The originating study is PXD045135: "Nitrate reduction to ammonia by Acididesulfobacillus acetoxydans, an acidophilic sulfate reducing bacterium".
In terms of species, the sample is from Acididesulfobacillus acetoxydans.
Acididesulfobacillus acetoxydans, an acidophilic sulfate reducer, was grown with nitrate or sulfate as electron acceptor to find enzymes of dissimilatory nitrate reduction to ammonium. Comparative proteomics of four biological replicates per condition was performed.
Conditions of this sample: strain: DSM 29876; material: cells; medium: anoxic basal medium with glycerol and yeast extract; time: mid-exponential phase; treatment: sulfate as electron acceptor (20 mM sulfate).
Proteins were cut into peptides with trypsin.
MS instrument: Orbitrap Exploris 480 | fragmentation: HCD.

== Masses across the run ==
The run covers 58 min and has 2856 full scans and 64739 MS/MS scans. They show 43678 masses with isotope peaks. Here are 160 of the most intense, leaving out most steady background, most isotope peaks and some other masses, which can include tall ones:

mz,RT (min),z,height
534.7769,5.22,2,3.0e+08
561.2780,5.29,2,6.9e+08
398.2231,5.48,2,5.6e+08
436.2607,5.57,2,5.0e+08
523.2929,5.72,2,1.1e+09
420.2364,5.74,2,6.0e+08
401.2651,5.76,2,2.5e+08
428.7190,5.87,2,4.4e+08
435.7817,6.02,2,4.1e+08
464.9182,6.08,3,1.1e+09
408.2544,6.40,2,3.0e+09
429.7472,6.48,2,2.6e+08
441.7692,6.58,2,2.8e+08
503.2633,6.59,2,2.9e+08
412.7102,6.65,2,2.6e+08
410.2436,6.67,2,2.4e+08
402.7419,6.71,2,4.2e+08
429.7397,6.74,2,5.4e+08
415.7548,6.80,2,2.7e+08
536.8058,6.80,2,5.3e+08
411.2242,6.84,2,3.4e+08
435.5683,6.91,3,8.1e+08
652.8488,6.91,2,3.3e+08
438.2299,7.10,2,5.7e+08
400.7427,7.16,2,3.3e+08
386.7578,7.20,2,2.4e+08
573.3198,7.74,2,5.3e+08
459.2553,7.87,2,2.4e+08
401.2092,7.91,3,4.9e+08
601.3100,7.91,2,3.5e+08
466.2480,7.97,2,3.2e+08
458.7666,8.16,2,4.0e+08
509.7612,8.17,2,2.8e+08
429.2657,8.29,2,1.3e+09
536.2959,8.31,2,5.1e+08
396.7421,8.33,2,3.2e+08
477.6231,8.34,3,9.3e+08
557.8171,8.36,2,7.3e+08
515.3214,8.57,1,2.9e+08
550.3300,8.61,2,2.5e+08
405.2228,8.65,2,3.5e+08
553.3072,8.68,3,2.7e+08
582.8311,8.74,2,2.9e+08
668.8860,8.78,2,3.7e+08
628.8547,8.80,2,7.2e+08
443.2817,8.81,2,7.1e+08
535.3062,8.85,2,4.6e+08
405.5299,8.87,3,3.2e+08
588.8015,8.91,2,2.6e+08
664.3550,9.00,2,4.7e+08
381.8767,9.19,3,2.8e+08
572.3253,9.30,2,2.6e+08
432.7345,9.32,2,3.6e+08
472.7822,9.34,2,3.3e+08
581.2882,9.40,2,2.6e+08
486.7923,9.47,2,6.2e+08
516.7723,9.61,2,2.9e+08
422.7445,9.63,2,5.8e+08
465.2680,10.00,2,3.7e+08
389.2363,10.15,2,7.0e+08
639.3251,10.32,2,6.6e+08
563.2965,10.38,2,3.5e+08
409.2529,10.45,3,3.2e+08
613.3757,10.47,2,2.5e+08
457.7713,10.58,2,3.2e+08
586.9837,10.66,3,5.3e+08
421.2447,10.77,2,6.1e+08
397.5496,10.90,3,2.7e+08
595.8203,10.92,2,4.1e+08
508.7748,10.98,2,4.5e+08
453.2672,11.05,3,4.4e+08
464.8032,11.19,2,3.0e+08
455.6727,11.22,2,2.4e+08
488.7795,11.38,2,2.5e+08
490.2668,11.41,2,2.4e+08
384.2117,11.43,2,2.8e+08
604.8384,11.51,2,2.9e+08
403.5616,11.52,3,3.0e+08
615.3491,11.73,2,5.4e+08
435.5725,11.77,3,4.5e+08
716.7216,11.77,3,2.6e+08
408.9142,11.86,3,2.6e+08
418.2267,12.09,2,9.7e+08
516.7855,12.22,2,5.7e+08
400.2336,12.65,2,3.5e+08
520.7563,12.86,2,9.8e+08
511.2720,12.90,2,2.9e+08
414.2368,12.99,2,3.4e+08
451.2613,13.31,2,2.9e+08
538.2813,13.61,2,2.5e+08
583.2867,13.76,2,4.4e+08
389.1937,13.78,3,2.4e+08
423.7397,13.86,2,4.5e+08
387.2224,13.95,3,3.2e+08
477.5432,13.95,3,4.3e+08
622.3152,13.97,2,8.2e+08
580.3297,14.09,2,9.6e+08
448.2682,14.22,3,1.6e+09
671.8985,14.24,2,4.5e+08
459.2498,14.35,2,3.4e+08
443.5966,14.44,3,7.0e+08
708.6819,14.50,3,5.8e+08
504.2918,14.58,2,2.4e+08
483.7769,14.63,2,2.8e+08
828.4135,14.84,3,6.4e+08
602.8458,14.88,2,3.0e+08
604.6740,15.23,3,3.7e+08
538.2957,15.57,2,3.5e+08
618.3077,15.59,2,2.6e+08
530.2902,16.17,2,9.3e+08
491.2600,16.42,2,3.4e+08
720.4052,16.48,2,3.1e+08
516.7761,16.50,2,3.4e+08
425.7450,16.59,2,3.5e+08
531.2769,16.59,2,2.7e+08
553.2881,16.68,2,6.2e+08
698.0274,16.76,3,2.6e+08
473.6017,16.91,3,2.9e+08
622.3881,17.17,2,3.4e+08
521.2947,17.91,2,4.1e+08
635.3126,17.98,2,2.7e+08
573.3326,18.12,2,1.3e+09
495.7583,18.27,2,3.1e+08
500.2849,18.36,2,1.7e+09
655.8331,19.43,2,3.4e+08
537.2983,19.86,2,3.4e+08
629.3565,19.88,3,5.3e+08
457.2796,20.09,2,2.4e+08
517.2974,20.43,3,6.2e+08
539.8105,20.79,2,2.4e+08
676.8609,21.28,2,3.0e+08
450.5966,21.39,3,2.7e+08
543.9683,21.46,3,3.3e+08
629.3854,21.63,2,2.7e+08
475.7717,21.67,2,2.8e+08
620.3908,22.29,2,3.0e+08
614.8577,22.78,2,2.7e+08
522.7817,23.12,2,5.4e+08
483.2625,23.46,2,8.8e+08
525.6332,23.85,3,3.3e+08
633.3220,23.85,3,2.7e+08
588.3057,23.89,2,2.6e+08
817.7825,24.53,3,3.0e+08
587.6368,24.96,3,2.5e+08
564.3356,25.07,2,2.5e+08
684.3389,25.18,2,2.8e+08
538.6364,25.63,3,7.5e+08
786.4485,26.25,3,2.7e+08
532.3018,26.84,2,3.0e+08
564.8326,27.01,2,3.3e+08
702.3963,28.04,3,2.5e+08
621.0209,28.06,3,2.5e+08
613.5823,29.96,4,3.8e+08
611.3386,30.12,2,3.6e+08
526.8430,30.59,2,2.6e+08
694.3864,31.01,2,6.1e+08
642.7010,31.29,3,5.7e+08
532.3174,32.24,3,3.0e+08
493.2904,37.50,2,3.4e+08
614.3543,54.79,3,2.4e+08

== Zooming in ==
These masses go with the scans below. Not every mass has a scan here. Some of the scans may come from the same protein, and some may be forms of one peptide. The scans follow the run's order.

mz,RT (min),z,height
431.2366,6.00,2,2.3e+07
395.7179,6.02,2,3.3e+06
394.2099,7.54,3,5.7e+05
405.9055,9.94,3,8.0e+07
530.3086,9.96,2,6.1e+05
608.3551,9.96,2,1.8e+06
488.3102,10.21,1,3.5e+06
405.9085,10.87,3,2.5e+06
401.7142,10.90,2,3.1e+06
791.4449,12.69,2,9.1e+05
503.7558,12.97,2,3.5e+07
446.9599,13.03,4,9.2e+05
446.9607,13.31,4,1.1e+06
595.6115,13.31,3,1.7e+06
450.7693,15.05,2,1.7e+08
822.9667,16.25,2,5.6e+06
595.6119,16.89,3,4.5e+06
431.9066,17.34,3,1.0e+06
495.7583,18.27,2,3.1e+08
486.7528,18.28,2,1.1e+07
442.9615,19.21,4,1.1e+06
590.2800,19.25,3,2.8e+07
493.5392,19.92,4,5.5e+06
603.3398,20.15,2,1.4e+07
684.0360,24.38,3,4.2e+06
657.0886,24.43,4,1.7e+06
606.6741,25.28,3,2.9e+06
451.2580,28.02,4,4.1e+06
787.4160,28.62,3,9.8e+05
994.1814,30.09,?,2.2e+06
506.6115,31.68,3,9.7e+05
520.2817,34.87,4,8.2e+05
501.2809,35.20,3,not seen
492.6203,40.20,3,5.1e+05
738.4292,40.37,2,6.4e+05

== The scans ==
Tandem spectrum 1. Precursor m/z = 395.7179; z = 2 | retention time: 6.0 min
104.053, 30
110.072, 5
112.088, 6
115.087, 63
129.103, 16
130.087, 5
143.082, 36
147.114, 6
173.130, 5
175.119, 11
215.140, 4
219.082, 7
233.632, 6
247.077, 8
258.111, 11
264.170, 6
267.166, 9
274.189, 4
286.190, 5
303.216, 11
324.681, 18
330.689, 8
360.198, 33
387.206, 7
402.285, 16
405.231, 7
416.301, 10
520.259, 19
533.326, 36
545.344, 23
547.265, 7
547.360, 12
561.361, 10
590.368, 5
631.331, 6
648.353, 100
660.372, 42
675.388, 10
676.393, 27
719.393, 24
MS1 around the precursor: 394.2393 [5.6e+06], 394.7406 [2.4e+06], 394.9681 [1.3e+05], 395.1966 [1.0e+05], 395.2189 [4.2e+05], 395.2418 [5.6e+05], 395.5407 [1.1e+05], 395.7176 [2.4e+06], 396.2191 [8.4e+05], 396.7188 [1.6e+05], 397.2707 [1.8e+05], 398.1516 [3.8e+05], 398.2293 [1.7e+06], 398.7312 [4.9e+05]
Matched peaks:
  648.353 y5
  115.087 a2
  143.082 b2
  533.326 y4
  360.198 y6^2
  104.053 immonium M
  719.393 y6
  324.681 y5^2
  402.285 y3
  129.103 y1-H2O
  258.111 b3
  303.216 y2
  267.166 y4^2
  247.077 int. DM
  387.206 prec-NH3^2
  219.082 int. DM-CO
  147.114 y1
  112.088 immonium R-NH3
  631.331 y5-NH3
  130.087 y1-NH3
  286.190 y2-NH3
Top candidate: AADMVRK
Reliability: 99%
Competing matches: none

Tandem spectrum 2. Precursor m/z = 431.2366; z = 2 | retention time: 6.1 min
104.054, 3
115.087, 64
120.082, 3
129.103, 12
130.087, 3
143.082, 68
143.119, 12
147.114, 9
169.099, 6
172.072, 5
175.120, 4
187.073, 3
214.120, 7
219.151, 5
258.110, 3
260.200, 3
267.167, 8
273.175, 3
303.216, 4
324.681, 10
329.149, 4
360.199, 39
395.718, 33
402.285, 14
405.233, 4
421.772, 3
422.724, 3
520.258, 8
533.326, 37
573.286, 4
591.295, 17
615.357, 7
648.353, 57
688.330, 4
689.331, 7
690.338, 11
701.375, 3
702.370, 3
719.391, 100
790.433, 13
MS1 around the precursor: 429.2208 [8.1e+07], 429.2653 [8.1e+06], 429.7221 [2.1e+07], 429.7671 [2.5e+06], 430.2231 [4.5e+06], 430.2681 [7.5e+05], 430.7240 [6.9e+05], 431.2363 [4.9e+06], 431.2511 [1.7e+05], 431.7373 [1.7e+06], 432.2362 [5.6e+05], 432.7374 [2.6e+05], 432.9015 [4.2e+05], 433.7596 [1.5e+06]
Against scan 1, this peptide measures about 71.04 Da heavier. The two peak together, so the shorter may have broken off the longer in the ion source. Shared peaks include scan 1's y2, y3, y4, y4^2, y5, y5^2, y6 and y6^2. Shifted by that mass: scan 1's b3 to 329.149 (b4 here).
Matched peaks:
  719.391 y6
  143.082 b2
  115.087 a2
  648.353 y5
  360.199 y6^2
  533.326 y4
  395.718 y7^2
  402.285 y3
  790.433 y7
  129.103 y1-H2O
  324.681 y5^2
  147.114 y1
  267.167 y4^2
  214.120 b3
  329.149 b4
  303.216 y2
  702.370 y6-NH3
  130.087 y1-NH3
  258.110 int. AAD
  104.054 immonium M
  701.375 y6-H2O
  187.073 int. AD
  422.724 prec-NH3^2
Top candidate: AAADMVRK
Reliability: 99%
Competing matches: none

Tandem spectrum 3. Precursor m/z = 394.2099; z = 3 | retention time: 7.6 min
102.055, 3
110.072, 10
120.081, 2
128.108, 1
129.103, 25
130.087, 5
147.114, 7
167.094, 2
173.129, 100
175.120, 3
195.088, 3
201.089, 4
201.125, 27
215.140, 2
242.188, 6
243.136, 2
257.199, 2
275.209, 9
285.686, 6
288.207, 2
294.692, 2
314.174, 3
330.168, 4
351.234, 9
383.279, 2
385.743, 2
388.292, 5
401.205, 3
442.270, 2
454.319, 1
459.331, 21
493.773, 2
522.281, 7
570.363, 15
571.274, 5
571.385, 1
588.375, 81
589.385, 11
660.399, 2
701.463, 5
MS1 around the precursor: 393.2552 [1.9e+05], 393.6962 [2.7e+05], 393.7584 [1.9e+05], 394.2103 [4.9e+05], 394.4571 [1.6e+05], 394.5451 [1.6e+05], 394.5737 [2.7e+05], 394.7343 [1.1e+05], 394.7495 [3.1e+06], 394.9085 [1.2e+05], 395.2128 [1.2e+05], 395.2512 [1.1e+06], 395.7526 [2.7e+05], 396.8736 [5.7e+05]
Matched peaks:
  110.072 immonium H
  522.281 y9^2
  195.088 b2
  175.120 y1
  493.773 y8^2
  243.136 y4-NH3^2
  167.094 a2
  120.081 immonium F
Top candidate: HGHFTVNGRR
Reliability: 90%
Competing matches: none
Further peaks fit a co-eluting peptide: SLEALKK (2+, m/z 394.75): y1 147.114, b2 201.125, y2 275.209, b3 330.168, y3 388.292, b4 401.205, y4 459.331, y5 588.375

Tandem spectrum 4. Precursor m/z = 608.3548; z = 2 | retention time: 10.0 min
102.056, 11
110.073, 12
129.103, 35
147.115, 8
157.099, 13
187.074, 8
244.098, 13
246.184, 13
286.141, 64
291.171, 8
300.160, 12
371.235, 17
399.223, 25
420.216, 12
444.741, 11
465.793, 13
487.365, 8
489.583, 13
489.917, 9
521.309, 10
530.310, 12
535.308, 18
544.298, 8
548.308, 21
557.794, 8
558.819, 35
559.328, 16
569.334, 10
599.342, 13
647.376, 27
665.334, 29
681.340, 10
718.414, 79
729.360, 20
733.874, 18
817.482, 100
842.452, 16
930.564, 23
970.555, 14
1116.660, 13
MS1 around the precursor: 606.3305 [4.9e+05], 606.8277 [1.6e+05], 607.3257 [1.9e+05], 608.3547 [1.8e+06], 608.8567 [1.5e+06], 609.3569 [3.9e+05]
Matched peaks:
  817.482 y8
  718.414 y7
  286.141 b3
  129.103 a2
  558.819 y11^2
  647.376 y6
  399.223 b4
  930.564 y9
  548.308 y5
  535.308 b11^2
  371.235 a4
  157.099 b2
  599.342 prec-H2O^2
  465.793 y9^2
  530.310 y10^2
  420.216 y4
  300.160 int. GEI
  102.056 immonium E
  521.309 y10-H2O^2
  569.334 b6
  291.171 y3
  147.115 y1
  187.074 int. GE
Top candidate: VGEIVAVKEGSK
Reliability: 99%
Competing matches: none

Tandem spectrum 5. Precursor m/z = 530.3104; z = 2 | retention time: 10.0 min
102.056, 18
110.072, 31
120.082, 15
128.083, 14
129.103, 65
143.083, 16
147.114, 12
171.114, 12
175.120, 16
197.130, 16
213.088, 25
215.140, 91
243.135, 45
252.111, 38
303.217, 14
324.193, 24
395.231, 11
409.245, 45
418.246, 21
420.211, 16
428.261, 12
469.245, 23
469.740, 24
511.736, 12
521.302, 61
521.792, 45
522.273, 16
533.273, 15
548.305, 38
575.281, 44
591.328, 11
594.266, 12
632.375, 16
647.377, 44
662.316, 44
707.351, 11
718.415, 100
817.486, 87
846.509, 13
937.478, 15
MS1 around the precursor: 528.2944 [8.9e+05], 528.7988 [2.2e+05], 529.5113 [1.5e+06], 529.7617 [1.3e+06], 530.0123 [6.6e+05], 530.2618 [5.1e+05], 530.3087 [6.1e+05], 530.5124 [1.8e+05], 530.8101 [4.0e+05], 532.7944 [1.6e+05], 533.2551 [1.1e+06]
Compared with scan 4, the neutral mass is about 156.09 Da lighter. The two peak together, so the shorter may have broken off the longer in the ion source. Shared peaks include scan 4's y1, y4, y5, y6, y7 and y8. Shifted by that mass: that scan's b4 to 243.135 (b2 here).
Matched peaks:
  718.415 y7
  215.140 a2
  817.486 y8
  129.103 y1-H2O
  521.302 prec-H2O^2
  243.135 b2
  521.792 prec-NH3^2
  409.245 y8^2
  647.377 y6
  548.305 y5
  324.193 y6^2
  102.056 a1
  420.211 y4
  147.114 y1
  171.114 int. VA
  395.231 b4-H2O
Top candidate: EIVAVKEGSK
Reliability: 99%
Competing matches: none

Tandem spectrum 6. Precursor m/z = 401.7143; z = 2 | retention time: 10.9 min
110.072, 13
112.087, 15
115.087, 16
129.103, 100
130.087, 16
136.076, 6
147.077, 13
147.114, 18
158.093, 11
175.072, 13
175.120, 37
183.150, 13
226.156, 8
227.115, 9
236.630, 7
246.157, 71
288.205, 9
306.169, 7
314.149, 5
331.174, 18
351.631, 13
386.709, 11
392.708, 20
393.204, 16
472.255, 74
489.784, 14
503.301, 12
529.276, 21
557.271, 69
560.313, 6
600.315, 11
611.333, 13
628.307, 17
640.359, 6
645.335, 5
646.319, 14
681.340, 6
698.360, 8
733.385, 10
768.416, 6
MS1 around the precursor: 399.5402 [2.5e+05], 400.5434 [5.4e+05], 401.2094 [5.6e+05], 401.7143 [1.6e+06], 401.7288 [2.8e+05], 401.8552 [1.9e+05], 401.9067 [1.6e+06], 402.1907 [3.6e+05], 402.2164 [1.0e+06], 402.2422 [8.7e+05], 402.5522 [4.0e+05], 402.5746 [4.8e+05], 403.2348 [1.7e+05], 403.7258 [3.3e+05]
Matched peaks:
  472.255 y4
  246.157 y2
  557.271 b5
  175.120 y1
  529.276 a5
  392.708 prec-H2O^2
  331.174 b3
  628.307 b6
  393.204 prec-NH3^2
  112.087 immonium R-NH3
  175.072 b2
  147.077 a2
  611.333 y5-NH3
  600.315 a6
  158.093 y1-NH3
  698.360 y6-NH3
  306.169 y5-NH3^2
  236.630 y4^2
  314.149 b3-NH3
Top candidate: SSRPEAR
Reliability: 85%
Competing matches: something else 15%

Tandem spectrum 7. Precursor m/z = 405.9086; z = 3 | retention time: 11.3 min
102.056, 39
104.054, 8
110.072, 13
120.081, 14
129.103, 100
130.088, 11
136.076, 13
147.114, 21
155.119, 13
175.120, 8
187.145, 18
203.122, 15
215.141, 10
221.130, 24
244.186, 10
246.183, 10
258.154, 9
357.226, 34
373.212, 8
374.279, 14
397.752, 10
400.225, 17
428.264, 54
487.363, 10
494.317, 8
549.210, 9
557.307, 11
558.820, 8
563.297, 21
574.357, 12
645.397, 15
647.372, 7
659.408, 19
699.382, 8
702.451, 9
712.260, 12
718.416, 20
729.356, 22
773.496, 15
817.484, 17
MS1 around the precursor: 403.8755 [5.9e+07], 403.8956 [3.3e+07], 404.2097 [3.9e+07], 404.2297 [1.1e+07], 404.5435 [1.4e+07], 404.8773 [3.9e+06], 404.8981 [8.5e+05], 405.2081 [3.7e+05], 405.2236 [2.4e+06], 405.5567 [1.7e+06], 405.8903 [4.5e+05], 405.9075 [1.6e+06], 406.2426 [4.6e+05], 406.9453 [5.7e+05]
Same neutral mass as scan 4, at another charge. The peaks in common include scan 4's y1, y6, y7, y8 and y11^2.
Matched peaks:
  129.103 a2
  102.056 immonium E
  147.114 y1
  718.416 y7
  817.484 y8
  130.088 y1-NH3
  558.820 y11^2
  647.372 y6
Top candidate: VGEIVAVKEGSK
Reliability: 90%
Competing matches: none

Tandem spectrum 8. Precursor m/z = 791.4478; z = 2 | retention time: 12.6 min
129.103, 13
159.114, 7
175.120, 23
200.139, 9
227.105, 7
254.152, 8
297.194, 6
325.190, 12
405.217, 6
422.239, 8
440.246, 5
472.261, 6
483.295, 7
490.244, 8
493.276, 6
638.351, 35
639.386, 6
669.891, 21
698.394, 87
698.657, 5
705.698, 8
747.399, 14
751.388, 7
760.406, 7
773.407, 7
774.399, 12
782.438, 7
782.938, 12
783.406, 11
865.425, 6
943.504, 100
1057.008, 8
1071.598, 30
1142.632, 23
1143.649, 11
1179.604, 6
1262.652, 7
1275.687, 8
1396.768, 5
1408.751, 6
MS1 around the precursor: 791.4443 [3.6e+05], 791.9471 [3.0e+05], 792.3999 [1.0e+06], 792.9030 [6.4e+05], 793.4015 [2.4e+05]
Matched peaks:
  943.504 y7
  698.394 y12^2
  1071.598 y8
  175.120 y1
  1142.632 y9
  669.891 y11^2
  782.938 prec-NH3^2
  325.190 int. GPVA
  200.139 int. AK
  422.239 b5-H2O
  490.244 y3
  254.152 int. VGP
  782.438 prec-H2O^2
  159.114 a2
  297.194 int. AKP
  493.276 b6-H2O
  639.386 b7
  472.261 y7^2
  440.246 b5
Top candidate: SVGPVAKPVKEWER
Reliability: 99%
Competing matches: none

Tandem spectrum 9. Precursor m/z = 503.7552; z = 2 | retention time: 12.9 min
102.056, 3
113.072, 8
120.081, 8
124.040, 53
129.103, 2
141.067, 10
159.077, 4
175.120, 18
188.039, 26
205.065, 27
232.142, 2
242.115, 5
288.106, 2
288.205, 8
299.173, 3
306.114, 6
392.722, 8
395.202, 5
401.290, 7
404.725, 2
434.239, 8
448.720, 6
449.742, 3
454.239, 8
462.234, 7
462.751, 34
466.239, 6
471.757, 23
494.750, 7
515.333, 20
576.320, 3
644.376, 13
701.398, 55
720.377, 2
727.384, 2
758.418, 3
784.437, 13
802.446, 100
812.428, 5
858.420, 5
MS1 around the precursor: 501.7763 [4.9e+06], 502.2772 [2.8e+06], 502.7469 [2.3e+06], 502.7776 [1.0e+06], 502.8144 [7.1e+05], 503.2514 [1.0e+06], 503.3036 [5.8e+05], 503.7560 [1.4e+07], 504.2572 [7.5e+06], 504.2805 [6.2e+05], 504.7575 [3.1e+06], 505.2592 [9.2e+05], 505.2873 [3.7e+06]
Matched peaks:
  802.446 y7
  701.398 y6
  205.065 b2
  471.757 prec-CH4SO^2
  515.333 y4
  175.120 y1
  784.437 y7-H2O
  644.376 y5
  141.067 b2-CH4SO
  288.205 y2
  392.722 y7-H2O^2
  494.750 prec-H2O^2
  401.290 y3
  466.239 y8-H2O^2
  306.114 b3
  242.115 b3-CH4SO
  159.077 int. TG
  102.056 immonium E
  288.106 b3-H2O
Top candidate: GM[Oxidation]TGENLLR
Reliability: 99%
Competing matches: none

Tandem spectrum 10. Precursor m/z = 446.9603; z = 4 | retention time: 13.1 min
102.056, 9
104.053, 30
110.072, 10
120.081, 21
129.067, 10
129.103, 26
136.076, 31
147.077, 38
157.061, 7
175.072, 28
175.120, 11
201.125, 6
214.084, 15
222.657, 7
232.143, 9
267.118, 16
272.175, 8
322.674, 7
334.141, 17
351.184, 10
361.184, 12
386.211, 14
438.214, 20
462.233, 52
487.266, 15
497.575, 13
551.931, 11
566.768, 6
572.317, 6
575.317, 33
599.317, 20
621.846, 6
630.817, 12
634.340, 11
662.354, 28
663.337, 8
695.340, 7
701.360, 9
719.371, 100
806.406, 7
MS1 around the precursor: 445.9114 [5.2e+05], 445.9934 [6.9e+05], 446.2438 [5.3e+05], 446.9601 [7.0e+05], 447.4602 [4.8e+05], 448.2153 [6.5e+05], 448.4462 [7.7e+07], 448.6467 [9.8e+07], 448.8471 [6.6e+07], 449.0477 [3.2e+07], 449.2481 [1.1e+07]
Matched peaks:
  136.076 immonium Y
  104.053 immonium M
  120.081 immonium F
  267.118 a2
  487.266 y4
  386.211 y3
  497.575 y12^3
  630.817 y10^2
  634.340 y5
  175.120 y1
  551.931 y13^3
  110.072 immonium H
  102.056 immonium E
  663.337 y11-CH4SO^2
  272.175 y2
  695.340 y11^2
  566.768 y9^2
Top candidate: MYTEKVM[Oxidation]DHFTNPR
Reliability: 99%
Competing matches: none

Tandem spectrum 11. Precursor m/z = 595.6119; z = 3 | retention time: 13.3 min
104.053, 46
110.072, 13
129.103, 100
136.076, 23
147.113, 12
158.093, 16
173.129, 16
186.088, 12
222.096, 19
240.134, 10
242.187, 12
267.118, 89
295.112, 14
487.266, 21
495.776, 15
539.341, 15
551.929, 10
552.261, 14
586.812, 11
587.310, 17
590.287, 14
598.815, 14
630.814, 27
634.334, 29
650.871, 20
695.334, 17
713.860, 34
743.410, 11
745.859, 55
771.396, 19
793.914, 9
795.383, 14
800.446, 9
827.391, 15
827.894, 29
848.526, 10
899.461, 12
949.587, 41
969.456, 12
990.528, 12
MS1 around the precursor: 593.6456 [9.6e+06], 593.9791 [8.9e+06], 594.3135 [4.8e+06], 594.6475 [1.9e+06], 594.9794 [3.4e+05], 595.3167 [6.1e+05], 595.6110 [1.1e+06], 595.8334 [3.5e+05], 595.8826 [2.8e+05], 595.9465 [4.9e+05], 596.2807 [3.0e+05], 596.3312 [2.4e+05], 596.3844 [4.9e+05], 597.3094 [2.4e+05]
Same neutral mass as scan 10, in a different charge state and at about the same time. Recurring here: scan 10's y4, y5, y10^2, y11^2 and y13^3.
Matched peaks:
  267.118 a2
  745.859 y12^2
  104.053 immonium M
  713.860 y12-CH4SO^2
  634.334 y5
  827.894 y13^2 13C
  630.814 y10^2
  136.076 immonium Y
  487.266 y4
  771.396 y6
  695.334 y11^2
  158.093 y1-NH3
  827.391 y13^2
  598.815 y10-CH4SO^2
  295.112 b2
  552.261 y13^3 13C
  110.072 immonium H
  969.456 y8-CH4SO
  551.929 y13^3
Top candidate: MYTEKVM[Oxidation]DHFTNPR
Reliability: 99%
Competing matches: none

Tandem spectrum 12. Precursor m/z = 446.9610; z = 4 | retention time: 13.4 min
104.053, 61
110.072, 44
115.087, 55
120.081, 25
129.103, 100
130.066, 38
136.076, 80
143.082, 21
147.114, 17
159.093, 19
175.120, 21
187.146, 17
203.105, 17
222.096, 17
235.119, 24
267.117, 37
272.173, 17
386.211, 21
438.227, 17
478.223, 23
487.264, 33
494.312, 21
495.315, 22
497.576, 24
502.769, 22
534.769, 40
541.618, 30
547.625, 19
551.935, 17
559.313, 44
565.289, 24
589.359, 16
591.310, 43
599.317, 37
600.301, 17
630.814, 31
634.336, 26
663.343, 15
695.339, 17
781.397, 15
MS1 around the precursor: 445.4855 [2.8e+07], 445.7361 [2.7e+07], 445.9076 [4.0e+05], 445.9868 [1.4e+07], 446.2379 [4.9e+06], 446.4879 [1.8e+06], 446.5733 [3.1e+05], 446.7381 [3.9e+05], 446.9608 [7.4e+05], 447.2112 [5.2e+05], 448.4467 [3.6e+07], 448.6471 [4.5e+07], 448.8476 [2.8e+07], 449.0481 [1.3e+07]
The same neutral mass as scan 11, at another charge and at about the same time. Recurring here: that scan's y4, y5, y10^2, y11^2 and y13^3.
Matched peaks:
  136.076 immonium Y
  104.053 immonium M
  110.072 immonium H
  267.117 a2
  487.264 y4
  630.814 y10^2
  634.336 y5
  120.081 immonium F
  497.576 y12^3
  386.211 y3
  175.120 y1
  695.339 y11^2
  551.935 y13^3
  272.173 y2
Top candidate: MYTEKVM[Oxidation]DHFTNPR
Reliability: 95%
Competing matches: none

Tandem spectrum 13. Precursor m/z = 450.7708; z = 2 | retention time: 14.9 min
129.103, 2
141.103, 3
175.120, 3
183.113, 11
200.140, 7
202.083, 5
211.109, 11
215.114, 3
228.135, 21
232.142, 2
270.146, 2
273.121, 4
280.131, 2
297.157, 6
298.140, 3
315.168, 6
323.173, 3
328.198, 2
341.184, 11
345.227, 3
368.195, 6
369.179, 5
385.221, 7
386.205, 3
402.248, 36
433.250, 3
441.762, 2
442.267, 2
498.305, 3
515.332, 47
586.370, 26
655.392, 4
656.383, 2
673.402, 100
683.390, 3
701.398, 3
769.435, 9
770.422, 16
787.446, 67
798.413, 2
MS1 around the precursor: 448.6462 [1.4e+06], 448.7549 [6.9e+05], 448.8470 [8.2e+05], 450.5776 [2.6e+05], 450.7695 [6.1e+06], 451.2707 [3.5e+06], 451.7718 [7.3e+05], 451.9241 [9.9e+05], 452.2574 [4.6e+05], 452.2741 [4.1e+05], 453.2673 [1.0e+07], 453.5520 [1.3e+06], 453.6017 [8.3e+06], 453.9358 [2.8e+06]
Matched peaks:
  673.402 y7
  787.446 y8
  515.332 y5
  402.248 y4
  586.370 y6
  228.135 b2
  770.422 y8-NH3
  211.109 b2-NH3
  769.435 y8-H2O
  385.221 y4-NH3
  200.140 a2
  297.157 b3-H2O
  315.168 b3
  368.195 b4-H2O
  202.083 int. NS
  369.179 b4-NH3
  655.392 y7-H2O
  273.121 int. NSA
  498.305 y5-NH3
  215.114 y2-NH3
  345.227 y3
  386.205 b4
  298.140 b3-NH3
  328.198 y3-NH3
  232.142 y2
  442.267 prec-H2O^2 13C
  441.762 prec-H2O^2
Top candidate: INSALGLRG
Reliability: 99%
Competing matches: none

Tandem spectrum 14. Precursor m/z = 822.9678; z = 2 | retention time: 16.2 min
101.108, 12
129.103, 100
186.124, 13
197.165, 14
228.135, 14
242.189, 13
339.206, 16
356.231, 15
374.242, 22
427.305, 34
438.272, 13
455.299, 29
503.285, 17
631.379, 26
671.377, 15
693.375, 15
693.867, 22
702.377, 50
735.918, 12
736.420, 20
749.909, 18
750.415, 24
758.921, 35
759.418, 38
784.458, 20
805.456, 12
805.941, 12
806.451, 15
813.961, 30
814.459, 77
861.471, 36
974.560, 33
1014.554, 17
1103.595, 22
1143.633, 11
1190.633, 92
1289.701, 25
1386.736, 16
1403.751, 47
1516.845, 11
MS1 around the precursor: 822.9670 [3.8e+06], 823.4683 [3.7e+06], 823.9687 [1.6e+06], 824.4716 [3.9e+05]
Matched peaks:
  129.103 y1-H2O
  1190.633 y10
  814.459 prec-NH3^2
  702.377 y12^2
  1403.751 y12
  759.418 y13^2 13C
  861.471 y7
  758.921 y13^2
  427.305 a4
  974.560 y8
  813.961 prec-H2O^2
  455.299 b4
  631.379 y5
  1289.701 y11
  750.415 y13-NH3^2
  1103.595 y9
  374.242 y3
  693.867 y12-NH3^2
  784.458 b7
  749.909 b13^2
  1014.554 b9
  503.285 y4
  1386.736 y12-NH3
  339.206 b3-NH3
  671.377 b6
  356.231 b3
  693.375 b12^2
  228.135 int. IN
  242.189 b2
  438.272 b4-NH3
  101.108 a1
  1516.845 y13
Top candidate: KINVSELTEKENLK
Reliability: 99%
Competing matches: none

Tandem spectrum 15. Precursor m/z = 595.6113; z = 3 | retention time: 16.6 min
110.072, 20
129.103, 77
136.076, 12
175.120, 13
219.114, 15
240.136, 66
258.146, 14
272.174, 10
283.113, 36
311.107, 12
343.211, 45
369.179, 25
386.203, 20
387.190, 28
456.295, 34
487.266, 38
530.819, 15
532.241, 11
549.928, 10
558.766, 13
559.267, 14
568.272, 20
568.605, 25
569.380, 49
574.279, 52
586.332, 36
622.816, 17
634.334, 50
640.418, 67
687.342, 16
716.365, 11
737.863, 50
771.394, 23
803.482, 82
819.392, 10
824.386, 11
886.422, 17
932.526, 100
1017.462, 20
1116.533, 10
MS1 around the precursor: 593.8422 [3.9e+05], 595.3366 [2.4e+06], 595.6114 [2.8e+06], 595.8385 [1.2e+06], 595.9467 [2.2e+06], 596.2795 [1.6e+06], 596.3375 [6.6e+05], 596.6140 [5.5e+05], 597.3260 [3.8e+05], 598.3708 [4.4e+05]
The same neutral mass as scan 10, at another charge, but 4 min later. A modification may sit on another residue here, which would move the fragments between the two sites. The peaks in common include scan 10's y1, y2, y4 and y5.
Matched peaks:
  574.279 prec-CH4SO^3
  634.334 y5
  737.863 y12^2
  487.266 y4
  283.113 a2
  771.394 y6
  386.203 y6^2
  110.072 immonium H
  1017.462 y8
  622.816 y10^2
  886.422 y7
  687.342 y11^2
  559.267 y9^2 13C
  558.766 y9^2
  175.120 y1
  136.076 immonium Y
  311.107 b2
  819.392 y13^2
  1116.533 y9
  272.174 y2
Top candidate: M[Oxidation]YTEKVMDHFTNPR
Reliability: 99%
Competing matches: none
Further peaks fit a co-eluting peptide: EKEYALLPAR (2+, m/z 595.34): b2 258.146, y3 343.211, b3 387.190, y4 456.295, y5 569.380, y6 640.418, y7 803.482, y8 932.526

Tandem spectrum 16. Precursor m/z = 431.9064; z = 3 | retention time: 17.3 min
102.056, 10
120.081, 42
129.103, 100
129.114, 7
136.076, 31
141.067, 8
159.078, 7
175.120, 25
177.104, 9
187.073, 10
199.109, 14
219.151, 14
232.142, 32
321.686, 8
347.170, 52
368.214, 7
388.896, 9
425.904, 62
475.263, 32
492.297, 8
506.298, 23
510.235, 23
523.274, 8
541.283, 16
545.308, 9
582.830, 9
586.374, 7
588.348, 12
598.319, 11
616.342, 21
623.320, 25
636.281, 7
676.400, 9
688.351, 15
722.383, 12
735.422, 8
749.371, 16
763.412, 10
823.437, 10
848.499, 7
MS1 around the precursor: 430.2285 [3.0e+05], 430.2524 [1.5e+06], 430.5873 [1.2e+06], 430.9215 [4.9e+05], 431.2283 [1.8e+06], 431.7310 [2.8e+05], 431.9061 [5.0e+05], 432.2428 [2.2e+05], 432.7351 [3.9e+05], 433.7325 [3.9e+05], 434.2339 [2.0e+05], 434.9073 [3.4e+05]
Matched peaks:
  425.904 prec-H2O^3
  347.170 y3
  120.081 immonium F
  475.263 y4
  175.120 y1
  541.283 b5-H2O
  688.351 b6-H2O
  588.348 y5
  187.073 b2
  102.056 a1
  582.830 y10^2
  545.308 y9-H2O^2
  735.422 y6
  159.078 a2
  129.114 immonium R
  848.499 y7
  368.214 y6^2
Top candidate: EGMKLFLKGDR
Reliability: 99%
Competing matches: none

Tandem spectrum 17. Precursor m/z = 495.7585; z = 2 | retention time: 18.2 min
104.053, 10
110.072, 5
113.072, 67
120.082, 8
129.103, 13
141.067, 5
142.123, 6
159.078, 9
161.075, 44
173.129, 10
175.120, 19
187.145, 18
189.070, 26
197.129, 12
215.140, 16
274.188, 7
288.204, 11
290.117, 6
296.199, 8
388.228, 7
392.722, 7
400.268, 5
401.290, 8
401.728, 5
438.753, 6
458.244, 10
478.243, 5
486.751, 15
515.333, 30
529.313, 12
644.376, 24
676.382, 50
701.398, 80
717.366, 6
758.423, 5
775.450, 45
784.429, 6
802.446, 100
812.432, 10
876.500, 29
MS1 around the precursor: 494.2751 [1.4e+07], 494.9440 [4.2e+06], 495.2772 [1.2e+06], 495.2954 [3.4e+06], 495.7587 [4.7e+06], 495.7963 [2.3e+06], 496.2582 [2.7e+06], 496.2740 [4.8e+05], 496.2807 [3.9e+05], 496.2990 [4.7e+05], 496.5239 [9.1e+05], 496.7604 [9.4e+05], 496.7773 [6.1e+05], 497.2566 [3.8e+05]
Compared with scan 9, this peptide measures about 15.99 Da lighter. The peaks in common include that scan's y1, y2, y3, y4, y5, y6 and y7. Shifted by that mass: scan 9's b2 to 189.070, b3 to 290.117.
Matched peaks:
  802.446 y7
  701.398 y6
  161.075 a2
  515.333 y4
  189.070 b2
  644.376 y5
  175.120 y1
  486.751 prec-H2O^2
  288.204 y2
  458.244 y8-H2O^2
  104.053 immonium M
  159.078 int. TG
  401.290 y3
  392.722 y7-H2O^2
  290.117 b3
  784.429 y7-H2O
  141.067 int. TG-H2O
  401.728 y7^2
Top candidate: GMTGENLLR
Reliability: 99%
Competing matches: none
Further peaks fit a co-eluting peptide: ITVFERPK (2+, m/z 495.30): b2 215.140, y3 400.268, y4 529.313, y5 676.382, y6 775.450, y7 876.500

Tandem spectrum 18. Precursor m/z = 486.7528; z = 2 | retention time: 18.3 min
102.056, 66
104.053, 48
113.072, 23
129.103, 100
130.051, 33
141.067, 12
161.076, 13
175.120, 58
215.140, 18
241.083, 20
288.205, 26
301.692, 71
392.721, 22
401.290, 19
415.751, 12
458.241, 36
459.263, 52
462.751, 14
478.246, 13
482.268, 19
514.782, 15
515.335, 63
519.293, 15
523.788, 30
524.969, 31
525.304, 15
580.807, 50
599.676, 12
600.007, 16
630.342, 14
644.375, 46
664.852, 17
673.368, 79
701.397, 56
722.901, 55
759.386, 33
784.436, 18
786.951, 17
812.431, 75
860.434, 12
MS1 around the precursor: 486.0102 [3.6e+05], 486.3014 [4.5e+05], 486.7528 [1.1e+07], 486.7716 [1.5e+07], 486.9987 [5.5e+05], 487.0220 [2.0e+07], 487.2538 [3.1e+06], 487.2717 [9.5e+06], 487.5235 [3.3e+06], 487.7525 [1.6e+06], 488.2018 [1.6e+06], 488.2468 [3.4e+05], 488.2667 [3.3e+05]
Against scan 17, the neutral mass is about 18.01 Da lighter. Shared peaks include scan 17's y1, y2, y3, y4, y5 and y6. Shifted by that mass, divided by the ion's charge: scan 17's y7 to 784.436, y7^2 to 392.721.
Matched peaks:
  102.056 immonium E
  515.335 y4
  175.120 y1
  701.397 y6
  104.053 immonium M
  644.375 y5
  458.241 y8^2
  288.205 y2
  392.721 y7^2
  401.290 y3
  784.436 y7
  161.076 a2
  478.246 prec-NH3^2
Top candidate: GMT[Dehydrated]GENLLR
Reliability: 90%
Competing matches: none

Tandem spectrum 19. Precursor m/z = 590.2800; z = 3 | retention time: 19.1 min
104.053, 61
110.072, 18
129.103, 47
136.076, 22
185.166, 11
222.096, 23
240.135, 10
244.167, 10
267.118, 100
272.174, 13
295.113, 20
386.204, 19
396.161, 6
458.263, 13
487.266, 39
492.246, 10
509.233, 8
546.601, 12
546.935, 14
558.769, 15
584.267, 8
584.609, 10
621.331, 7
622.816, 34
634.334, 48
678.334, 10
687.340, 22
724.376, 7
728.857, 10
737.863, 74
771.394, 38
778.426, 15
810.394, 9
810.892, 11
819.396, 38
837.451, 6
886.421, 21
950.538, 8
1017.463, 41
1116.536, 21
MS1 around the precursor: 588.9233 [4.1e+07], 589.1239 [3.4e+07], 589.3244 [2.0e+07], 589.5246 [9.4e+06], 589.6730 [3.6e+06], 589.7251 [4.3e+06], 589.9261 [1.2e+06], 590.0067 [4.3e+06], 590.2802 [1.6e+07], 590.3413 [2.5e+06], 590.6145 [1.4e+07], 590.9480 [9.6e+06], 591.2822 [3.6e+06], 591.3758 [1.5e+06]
Relative to scan 15, this peptide measures about 15.99 Da lighter. The peaks in common include that scan's y7, y8, y9, y9^2, y10^2, y11^2, y12^2 and y13^2. Moved by the same mass: scan 15's b2 to 295.113.
Matched peaks:
  267.118 a2
  737.863 y12^2
  104.053 immonium M
  634.334 y5
  1017.463 y8
  487.266 y4
  819.396 y13^2
  771.394 y6
  622.816 y10^2
  687.340 y11^2
  136.076 immonium Y
  886.421 y7
  1116.536 y9
  295.113 b2
  386.204 y6^2
  110.072 immonium H
  558.769 y9^2
  546.935 y13^3 13C
  458.263 int. TEKV
  272.174 y2
  546.601 y13^3
  810.892 y13-H2O^2 13C
  678.334 y11-H2O^2
  728.857 y12-H2O^2
  492.246 y12^3
  584.609 prec-NH3^3
  810.394 y13-H2O^2
  509.233 y8^2
  396.161 b3
Top candidate: MYTEKVMDHFTNPR
Reliability: 99%
Competing matches: none

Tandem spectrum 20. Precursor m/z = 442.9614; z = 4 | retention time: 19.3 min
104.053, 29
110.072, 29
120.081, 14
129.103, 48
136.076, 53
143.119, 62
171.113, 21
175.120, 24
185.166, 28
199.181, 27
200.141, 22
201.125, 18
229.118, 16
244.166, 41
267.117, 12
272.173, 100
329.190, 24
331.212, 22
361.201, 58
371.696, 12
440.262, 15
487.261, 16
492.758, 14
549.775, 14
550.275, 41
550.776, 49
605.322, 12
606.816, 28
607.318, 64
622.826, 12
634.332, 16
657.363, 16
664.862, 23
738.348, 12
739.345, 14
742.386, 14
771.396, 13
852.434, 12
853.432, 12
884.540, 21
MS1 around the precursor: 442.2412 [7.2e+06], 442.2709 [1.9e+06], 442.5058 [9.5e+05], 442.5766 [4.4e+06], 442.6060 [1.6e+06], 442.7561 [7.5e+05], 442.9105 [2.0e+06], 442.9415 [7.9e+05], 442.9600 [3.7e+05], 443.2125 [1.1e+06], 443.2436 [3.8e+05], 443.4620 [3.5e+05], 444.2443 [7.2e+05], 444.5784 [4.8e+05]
Same neutral mass as scan 19, at another charge and at about the same time. The peaks in common include scan 19's y2, y4, y5 and y6.
Matched peaks:
  272.173 y2
  136.076 immonium Y
  104.053 immonium M
  110.072 immonium H
  175.120 y1
  487.261 y4
  634.332 y5
  120.081 immonium F
  771.396 y6
  267.117 a2
Top candidate: MYTEKVMDHFTNPR
Reliability: 90%
Competing matches: none

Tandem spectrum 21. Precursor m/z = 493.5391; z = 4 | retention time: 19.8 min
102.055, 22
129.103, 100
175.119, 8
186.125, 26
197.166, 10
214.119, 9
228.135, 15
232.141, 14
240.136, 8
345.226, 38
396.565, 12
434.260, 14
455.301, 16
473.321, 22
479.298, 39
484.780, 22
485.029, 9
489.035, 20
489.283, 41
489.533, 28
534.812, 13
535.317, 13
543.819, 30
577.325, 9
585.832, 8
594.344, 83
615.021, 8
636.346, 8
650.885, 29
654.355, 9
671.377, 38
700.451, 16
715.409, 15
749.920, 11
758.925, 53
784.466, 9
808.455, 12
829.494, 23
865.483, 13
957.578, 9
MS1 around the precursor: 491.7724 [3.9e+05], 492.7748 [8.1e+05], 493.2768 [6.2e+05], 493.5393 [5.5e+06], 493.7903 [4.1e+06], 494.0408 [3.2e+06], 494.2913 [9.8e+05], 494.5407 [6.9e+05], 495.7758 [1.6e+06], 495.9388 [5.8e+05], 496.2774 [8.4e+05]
Compared with scan 14, this peptide measures about 326.21 Da heavier. The peaks in common include scan 14's b4, b6, b7 and b13^2. Moved by the same mass, divided by the ion's charge: that scan's y3 to 700.451 (y6 here), y4 to 829.494 (y7 here), y12^2 to 865.483 (y15^2 here).
Matched peaks:
  594.344 y10^2
  758.925 y13^2
  489.283 prec-NH3^4
  479.298 y8^2
  671.377 b6
  345.226 y3
  543.819 y9^2
  650.885 y11^2
  489.533 prec-NH3^4 13C
  186.125 int. NV-CO
  829.494 y7
  102.055 immonium E
  473.321 y4
  489.035 prec-H2O^4
  455.301 b4
  700.451 y6
  715.409 y12^2
  228.135 int. IN
  232.141 y2
  434.260 y11^3
  535.317 y9-H2O^2 13C
  534.812 y9-H2O^2
  865.483 y15^2
  396.565 y10^3
  808.455 y14^2
  749.920 b13^2
  214.119 int. NV
  654.355 b6-NH3
  577.325 y15^3
  784.466 b7
  636.346 b11^2
  175.119 y1
  615.021 y16^3
  585.832 y10-NH3^2
Top candidate: KINVSELTEKENLKLGR
Reliability: 99%
Competing matches: none

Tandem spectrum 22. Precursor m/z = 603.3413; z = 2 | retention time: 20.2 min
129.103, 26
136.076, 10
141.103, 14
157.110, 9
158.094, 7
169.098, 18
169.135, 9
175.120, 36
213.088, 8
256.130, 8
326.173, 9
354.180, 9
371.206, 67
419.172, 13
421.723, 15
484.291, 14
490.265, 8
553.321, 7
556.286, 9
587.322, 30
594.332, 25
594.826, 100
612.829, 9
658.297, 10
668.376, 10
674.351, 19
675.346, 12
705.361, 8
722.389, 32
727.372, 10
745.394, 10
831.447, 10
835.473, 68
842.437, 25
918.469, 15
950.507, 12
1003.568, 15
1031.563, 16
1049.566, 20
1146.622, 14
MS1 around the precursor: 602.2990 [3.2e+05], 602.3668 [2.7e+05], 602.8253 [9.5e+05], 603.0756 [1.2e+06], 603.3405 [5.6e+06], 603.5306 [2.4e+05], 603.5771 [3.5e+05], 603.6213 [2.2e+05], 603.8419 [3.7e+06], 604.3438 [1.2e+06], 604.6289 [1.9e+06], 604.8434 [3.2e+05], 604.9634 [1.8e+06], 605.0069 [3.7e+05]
Matched peaks:
  594.826 prec-NH3^2
  835.473 y7
  371.206 b3
  175.120 y1
  722.389 y6
  594.332 prec-H2O^2
  1049.566 y9
  1031.563 b9
  1003.568 a9
  918.469 b8
  484.291 b4
  950.507 y8
  668.376 b6
  136.076 immonium Y
  831.447 b7
  326.173 b6-NH3^2
  157.110 y1-H2O
  354.180 b3-NH3
  705.361 y6-NH3
  158.094 y1-NH3
Top candidate: RVDIPSYSLR
Reliability: 99%
Competing matches: none
Further peaks fit a co-eluting peptide: RM[Oxidation]DPAAKPDLLATGLPASPGAASGK (4+, m/z 602.82): b3 419.172, y6 490.265, y7 587.322, b6 658.297, y8 674.351, y9 745.394, y10 842.437

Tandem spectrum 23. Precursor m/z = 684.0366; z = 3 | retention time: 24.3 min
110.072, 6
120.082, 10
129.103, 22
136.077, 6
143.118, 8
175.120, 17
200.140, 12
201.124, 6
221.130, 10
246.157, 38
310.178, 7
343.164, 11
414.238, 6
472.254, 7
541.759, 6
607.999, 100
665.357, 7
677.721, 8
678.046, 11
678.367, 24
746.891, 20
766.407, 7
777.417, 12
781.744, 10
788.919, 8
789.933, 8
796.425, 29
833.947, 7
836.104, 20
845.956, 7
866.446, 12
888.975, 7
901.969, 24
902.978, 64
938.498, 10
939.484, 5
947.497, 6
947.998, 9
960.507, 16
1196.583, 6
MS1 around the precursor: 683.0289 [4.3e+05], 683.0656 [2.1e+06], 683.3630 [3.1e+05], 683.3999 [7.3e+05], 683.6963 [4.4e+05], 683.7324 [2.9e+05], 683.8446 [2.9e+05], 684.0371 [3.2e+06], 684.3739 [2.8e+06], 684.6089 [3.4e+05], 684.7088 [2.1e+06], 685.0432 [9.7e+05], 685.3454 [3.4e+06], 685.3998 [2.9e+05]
Compared with scan 6, this peptide measures about 1247.67 Da heavier. The peaks in common include scan 6's y1, y2 and y4.
Matched peaks:
  607.999 y16^3
  902.978 b16^2
  246.157 y2
  796.425 y14-NH3^2
  678.367 prec-NH3^3
  746.891 y13-NH3^2
  175.120 y1
  960.507 y17-NH3^2
  343.164 b3
  120.082 immonium F
  938.498 b17^2
  789.933 b14^2
  845.956 y15-NH3^2
  665.357 y12-NH3^2
  472.254 y4
  136.077 immonium Y
  201.124 a2
Top candidate: LDNVVYRLGFASSRPEAR
Reliability: 60%
Competing matches: something else 40%

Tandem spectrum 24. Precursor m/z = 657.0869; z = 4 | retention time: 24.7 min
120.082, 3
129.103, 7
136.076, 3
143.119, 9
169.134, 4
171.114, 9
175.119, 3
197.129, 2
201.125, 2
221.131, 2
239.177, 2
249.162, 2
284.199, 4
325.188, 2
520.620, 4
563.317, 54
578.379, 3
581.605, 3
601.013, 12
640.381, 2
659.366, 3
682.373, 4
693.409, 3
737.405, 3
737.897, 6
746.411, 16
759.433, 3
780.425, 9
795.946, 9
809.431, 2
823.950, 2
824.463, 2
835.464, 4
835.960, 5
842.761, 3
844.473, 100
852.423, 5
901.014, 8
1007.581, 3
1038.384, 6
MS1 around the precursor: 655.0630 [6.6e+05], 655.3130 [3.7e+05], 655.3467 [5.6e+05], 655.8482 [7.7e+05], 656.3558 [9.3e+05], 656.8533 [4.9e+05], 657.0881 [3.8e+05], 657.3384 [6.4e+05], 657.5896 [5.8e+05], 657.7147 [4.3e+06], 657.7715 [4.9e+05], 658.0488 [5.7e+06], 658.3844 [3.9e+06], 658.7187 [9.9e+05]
Matched peaks: -
Top candidate: no peptide assigned

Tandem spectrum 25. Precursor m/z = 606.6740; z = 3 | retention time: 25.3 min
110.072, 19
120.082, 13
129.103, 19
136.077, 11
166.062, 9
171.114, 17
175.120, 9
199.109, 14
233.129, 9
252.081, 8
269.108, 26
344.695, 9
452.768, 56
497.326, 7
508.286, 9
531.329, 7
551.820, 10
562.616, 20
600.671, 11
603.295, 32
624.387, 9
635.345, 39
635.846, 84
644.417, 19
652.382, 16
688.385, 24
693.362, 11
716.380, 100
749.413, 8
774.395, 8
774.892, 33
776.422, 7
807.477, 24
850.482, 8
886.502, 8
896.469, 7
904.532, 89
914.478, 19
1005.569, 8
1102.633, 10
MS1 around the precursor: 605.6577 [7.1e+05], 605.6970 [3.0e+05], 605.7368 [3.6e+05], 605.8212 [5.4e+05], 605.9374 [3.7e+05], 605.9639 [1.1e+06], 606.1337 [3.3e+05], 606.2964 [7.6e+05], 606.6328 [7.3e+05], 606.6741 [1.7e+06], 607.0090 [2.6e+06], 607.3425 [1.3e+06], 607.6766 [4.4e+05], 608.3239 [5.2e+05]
Matched peaks:
  716.380 b6
  904.532 y7
  452.768 y7^2
  635.345 b11-H2O^2
  603.295 b5
  807.477 y6
  688.385 a6
  914.478 b8
  644.417 y5
  129.103 y1-H2O
  171.114 int. GI
  652.382 b6-CH4SO
  199.109 int. PT
  600.671 prec-H2O^3
  136.077 immonium Y
  1102.633 y9
  551.820 y9^2
  1005.569 y8
  850.482 b8-CH4SO
  531.329 y4
  896.469 b8-H2O
Top candidate: M[Oxidation]RIEGIPTPYLDRLK
Reliability: 99%
Competing matches: none

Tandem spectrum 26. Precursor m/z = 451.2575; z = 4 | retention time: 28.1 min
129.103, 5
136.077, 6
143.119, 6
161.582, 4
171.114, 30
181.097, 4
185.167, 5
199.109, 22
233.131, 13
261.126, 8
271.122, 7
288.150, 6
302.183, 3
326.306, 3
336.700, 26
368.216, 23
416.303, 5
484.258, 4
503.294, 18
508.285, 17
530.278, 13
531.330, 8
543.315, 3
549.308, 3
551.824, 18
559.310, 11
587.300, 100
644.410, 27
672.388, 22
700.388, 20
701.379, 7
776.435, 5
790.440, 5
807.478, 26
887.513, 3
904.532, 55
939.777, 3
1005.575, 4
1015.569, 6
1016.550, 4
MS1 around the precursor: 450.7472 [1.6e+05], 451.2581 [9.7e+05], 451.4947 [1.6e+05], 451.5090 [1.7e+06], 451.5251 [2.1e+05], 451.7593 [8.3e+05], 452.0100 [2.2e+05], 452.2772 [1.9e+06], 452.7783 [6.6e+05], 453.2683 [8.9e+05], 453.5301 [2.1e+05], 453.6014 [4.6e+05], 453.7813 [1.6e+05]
Against scan 25, the neutral mass is about 16.00 Da lighter. The peaks in common include that scan's y4, y5, y6, y7, y8 and y9^2. Moved by the same mass: scan 25's b5 to 587.300, b6 to 700.388.
Matched peaks:
  587.300 b5
  904.532 y7
  171.114 int. GI
  644.410 y5
  807.478 y6
  368.216 y9^3
  199.109 int. PT
  672.388 a6
  700.388 b6
  503.294 y8^2
  551.824 y9^2
  530.278 b4
  233.131 int. PY-CO
  559.310 a5
  531.330 y4
  261.126 int. PY
  271.122 b2-NH3
  143.119 int. GI-CO
  288.150 b2
  136.077 immonium Y
  790.440 y6-NH3
  129.103 y1-H2O
  416.303 y3
  181.097 int. PT-H2O
  1005.575 y8
  302.183 y7^3
  887.513 y7-NH3
  543.315 y9-NH3^2
Top candidate: MRIEGIPTPYLDRLK
Reliability: 99%
Competing matches: none

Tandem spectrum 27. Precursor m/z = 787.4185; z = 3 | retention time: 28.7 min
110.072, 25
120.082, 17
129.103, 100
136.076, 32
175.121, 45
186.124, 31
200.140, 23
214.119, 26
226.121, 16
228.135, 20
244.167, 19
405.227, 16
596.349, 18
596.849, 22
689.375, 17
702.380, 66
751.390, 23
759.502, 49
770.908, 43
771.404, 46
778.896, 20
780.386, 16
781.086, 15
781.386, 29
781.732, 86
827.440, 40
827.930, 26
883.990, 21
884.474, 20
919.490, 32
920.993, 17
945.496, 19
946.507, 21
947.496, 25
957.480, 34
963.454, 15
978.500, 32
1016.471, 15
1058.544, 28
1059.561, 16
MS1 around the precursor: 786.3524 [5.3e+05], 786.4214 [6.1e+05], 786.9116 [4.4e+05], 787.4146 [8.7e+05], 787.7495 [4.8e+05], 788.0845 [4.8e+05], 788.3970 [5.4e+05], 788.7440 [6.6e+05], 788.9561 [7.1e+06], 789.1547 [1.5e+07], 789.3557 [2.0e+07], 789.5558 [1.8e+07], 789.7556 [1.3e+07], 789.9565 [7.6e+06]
Matched peaks:
  781.732 prec-NH3^3
  702.380 y13^2
  175.121 y1
  957.480 b8
  978.500 b18^2
  1058.544 y19-NH3^2
  214.119 int. AAA
  200.140 a2
  228.135 b2
  920.993 b17^2
  120.082 immonium F
  405.227 y3
Top candidate: NIPFRDVDISRDAKAAADMVR
Reliability: 90%
Competing matches: none

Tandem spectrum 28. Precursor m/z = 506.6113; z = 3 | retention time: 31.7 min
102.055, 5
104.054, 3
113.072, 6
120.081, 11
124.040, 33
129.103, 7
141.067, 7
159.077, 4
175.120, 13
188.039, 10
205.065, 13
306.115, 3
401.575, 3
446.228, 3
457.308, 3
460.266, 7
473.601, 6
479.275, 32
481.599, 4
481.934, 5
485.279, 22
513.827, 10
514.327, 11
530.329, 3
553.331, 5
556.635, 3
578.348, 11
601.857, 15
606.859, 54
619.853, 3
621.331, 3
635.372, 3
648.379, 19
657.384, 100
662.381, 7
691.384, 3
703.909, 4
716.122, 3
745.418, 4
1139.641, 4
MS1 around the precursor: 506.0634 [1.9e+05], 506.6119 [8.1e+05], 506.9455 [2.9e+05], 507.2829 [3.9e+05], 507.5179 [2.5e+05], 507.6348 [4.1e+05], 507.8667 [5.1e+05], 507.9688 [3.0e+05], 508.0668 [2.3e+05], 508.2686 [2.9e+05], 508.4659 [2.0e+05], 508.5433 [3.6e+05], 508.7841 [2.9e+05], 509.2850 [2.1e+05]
Compared with scan 9, the neutral mass is about 511.32 Da heavier. Shared peaks include scan 9's b2, b3 and y1.
Matched peaks:
  657.384 y11^2
  606.859 y10^2
  485.279 prec-CH4SO^3
  648.379 y11-H2O^2
  175.120 y1
  205.065 b2
  514.327 y8^2 13C
  578.348 y9^2
  513.827 y8^2
  141.067 b2-CH4SO
  102.055 immonium E
  159.077 int. TG
  530.329 y4
  306.115 b3
  104.054 immonium M
Top candidate: GM[Oxidation]TGENLLRLLER
Reliability: 99%
Competing matches: none

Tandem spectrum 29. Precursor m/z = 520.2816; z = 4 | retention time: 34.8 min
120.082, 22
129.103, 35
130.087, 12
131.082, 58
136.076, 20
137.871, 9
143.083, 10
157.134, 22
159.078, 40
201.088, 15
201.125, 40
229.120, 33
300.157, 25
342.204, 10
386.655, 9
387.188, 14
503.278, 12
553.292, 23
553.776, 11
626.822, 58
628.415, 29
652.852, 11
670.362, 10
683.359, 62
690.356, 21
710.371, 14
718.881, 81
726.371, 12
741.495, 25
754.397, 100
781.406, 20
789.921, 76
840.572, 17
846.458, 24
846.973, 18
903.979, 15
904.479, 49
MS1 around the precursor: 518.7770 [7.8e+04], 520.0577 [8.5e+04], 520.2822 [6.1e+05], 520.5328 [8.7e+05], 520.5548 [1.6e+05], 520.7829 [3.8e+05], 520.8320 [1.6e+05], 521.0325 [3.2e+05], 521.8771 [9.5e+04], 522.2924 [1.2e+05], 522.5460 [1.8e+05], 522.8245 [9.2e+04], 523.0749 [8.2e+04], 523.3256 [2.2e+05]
Matched peaks:
  754.397 y13^2
  718.881 y12^2
  789.921 y14^2
  683.359 y11^2
  626.822 y10^2
  131.082 a2
  201.125 int. LD-CO
  159.078 b2
  129.103 y1-H2O
  229.120 int. LD
  300.157 int. ALD
  846.458 y15^2
  553.292 y9^2
  120.082 immonium F
  781.406 y14-NH3^2
  903.979 y16^2
  387.188 b4
  710.371 y12-NH3^2
  503.278 y13^3
  130.087 y1-NH3
  143.083 int. AA
  342.204 int. LDL
Top candidate: SALDLAAALFTARTDREEK
Reliability: 99%
Competing matches: none

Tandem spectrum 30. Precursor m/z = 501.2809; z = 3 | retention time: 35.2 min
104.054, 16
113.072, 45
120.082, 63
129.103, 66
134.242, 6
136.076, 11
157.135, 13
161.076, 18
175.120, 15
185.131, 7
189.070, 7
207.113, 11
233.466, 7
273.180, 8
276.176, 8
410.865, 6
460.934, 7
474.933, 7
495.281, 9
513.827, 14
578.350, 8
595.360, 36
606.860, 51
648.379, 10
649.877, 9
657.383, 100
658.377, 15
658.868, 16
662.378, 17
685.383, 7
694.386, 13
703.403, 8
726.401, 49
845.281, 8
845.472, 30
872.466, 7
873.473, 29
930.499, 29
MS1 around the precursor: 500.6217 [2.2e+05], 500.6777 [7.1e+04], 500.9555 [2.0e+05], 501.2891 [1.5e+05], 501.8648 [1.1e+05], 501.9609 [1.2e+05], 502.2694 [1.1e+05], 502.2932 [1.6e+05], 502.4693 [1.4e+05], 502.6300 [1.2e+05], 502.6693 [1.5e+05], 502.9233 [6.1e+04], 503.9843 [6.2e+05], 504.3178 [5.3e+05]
Compared with scan 28, this peptide measures about 15.99 Da lighter. Recurring here: scan 28's y1, y8^2, y9^2, y10^2 and y11^2. Moved by the same mass: scan 28's b2 to 189.070.
Matched peaks:
  657.383 y11^2
  606.860 y10^2
  161.076 a2
  104.054 immonium M
  175.120 y1
  513.827 y8^2
  648.379 y11-H2O^2
  495.281 prec-H2O^3
  578.350 y9^2
  189.070 b2
Top candidate: GMTGENLLRLLER
Reliability: 90%
Competing matches: none

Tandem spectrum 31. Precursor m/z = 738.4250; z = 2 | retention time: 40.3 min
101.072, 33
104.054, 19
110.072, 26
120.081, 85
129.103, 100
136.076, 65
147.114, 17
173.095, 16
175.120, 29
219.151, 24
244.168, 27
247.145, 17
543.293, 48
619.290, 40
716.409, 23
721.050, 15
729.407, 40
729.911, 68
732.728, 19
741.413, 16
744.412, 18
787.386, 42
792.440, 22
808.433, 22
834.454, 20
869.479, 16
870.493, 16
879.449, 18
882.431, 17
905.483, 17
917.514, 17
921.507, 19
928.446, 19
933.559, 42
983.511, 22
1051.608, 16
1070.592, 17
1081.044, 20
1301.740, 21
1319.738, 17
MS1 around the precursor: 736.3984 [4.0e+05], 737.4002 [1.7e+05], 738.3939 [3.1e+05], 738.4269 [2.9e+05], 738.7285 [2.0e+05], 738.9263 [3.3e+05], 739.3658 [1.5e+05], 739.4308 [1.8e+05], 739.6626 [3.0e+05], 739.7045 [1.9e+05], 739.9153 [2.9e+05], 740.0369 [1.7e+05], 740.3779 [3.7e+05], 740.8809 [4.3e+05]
Matched peaks:
  120.081 immonium F
  729.911 prec-NH3^2
  543.293 b5
  933.559 y9
  175.120 y1
  1301.740 b13
  1319.738 y13
  869.479 b9
Top candidate: RSALDLAAALFTAR
Reliability: 90%
Competing matches: none

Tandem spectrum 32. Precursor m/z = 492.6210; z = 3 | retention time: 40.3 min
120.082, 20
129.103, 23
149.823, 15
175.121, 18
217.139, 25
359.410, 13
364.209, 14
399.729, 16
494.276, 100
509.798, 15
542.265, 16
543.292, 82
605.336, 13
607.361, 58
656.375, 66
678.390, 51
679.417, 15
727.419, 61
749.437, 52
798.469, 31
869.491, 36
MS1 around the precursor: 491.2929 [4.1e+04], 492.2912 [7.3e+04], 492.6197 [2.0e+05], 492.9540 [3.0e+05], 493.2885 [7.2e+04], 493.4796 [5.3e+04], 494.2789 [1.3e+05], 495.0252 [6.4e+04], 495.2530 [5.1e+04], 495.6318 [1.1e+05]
Same neutral mass as scan 31, in a different charge state and at about the same time. Recurring here: that scan's b5, b9 and y1.
Matched peaks:
  494.276 y4
  543.292 b5
  656.375 b6
  727.419 b7
  607.361 y5
  749.437 y7
  678.390 y6
  869.491 b9
  120.082 immonium F
  175.121 y1
  399.729 b8^2
  364.209 b7^2
Top candidate: RSALDLAAALFTAR
Reliability: 99%
Competing matches: none

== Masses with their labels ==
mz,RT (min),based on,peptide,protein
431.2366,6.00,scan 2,AAADMVRK,Glutaredoxin (A0A8S0WZ48)
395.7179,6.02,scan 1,AADMVRK,Glutaredoxin (A0A8S0WZ48)
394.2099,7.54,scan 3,HGHFTVNGRR,rpsD
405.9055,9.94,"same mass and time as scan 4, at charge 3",VGEIVAVKEGSK,rpsD
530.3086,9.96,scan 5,EIVAVKEGSK,rpsD
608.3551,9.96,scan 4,VGEIVAVKEGSK,rpsD
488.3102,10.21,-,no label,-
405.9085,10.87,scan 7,VGEIVAVKEGSK,rpsD
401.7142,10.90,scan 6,SSRPEAR,rpsD
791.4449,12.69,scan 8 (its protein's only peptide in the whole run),SVGPVAKPVKEWER,Nitrate reductase (A0A8S0Y2E4) (rests on one peptide)
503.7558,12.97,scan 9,GM[Oxidation]TGENLLR,rpsD
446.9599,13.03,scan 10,MYTEKVM[Oxidation]DHFTNPR,"NIF system FeS cluster assembly, NifU-like (A0A8S0Y335)"
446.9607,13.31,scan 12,MYTEKVM[Oxidation]DHFTNPR,"NIF system FeS cluster assembly, NifU-like (A0A8S0Y335)"
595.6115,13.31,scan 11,MYTEKVM[Oxidation]DHFTNPR,"NIF system FeS cluster assembly, NifU-like (A0A8S0Y335)"
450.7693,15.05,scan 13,INSALGLRG,Glutaredoxin (A0A8S0WZ48)
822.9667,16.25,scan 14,KINVSELTEKENLK,DGC (A0A8S0WYJ3)
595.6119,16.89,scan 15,M[Oxidation]YTEKVMDHFTNPR,"NIF system FeS cluster assembly, NifU-like (A0A8S0Y335)"
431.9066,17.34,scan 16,EGMKLFLKGDR,rpsD
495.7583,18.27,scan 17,GMTGENLLR,rpsD
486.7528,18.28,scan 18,GMT[Dehydrated]GENLLR,rpsD
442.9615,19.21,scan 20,MYTEKVMDHFTNPR,"NIF system FeS cluster assembly, NifU-like (A0A8S0Y335)"
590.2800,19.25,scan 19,MYTEKVMDHFTNPR,"NIF system FeS cluster assembly, NifU-like (A0A8S0Y335)"
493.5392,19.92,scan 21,KINVSELTEKENLKLGR,DGC (A0A8S0WYJ3)
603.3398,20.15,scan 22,RVDIPSYSLR,rpsD
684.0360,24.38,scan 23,LDNVVYRLGFASSRPEAR (uncertain),"rpsD, if the peptide is right"
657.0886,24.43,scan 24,no label,-
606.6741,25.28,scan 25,M[Oxidation]RIEGIPTPYLDRLK,"Anti-sigma-28 factor, FlgM (A0A8S0X1K0)"
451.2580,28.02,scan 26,MRIEGIPTPYLDRLK,"Anti-sigma-28 factor, FlgM (A0A8S0X1K0)"
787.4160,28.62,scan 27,NIPFRDVDISRDAKAAADMVR,Glutaredoxin (A0A8S0WZ48)
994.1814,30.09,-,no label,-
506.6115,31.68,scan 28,GM[Oxidation]TGENLLRLLER,rpsD
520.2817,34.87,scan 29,SALDLAAALFTARTDREEK,DGC (A0A8S0WYJ3)
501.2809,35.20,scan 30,GMTGENLLRLLER,rpsD
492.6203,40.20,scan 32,RSALDLAAALFTAR,DGC (A0A8S0WYJ3)
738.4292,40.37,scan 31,RSALDLAAALFTAR,DGC (A0A8S0WYJ3)

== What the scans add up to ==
- Scans 1, 2, 13 and 27: 4 peptides of Glutaredoxin (DEACI_2470, A0A8S0WZ48). These scans cover residues 25-46 and 70-78 of its 78 residues.
- Scans 3, 4, 5, 6, 7, 9, 16, 17, 18, 22, 28 and 30: 8 peptides of Small ribosomal subunit protein uS4 (rpsD, A0A8S0XVB0). These scans cover residues 15-25, 87-99, 112-118 and 123-153 of its 209 residues. Scan 23 may belong here too.
- Scans 14, 21, 29, 31 and 32: 4 peptides of DGC (DEACI_1462, A0A8S0WYJ3). These scans cover residues 83-99 and 113-132 of its 299 residues.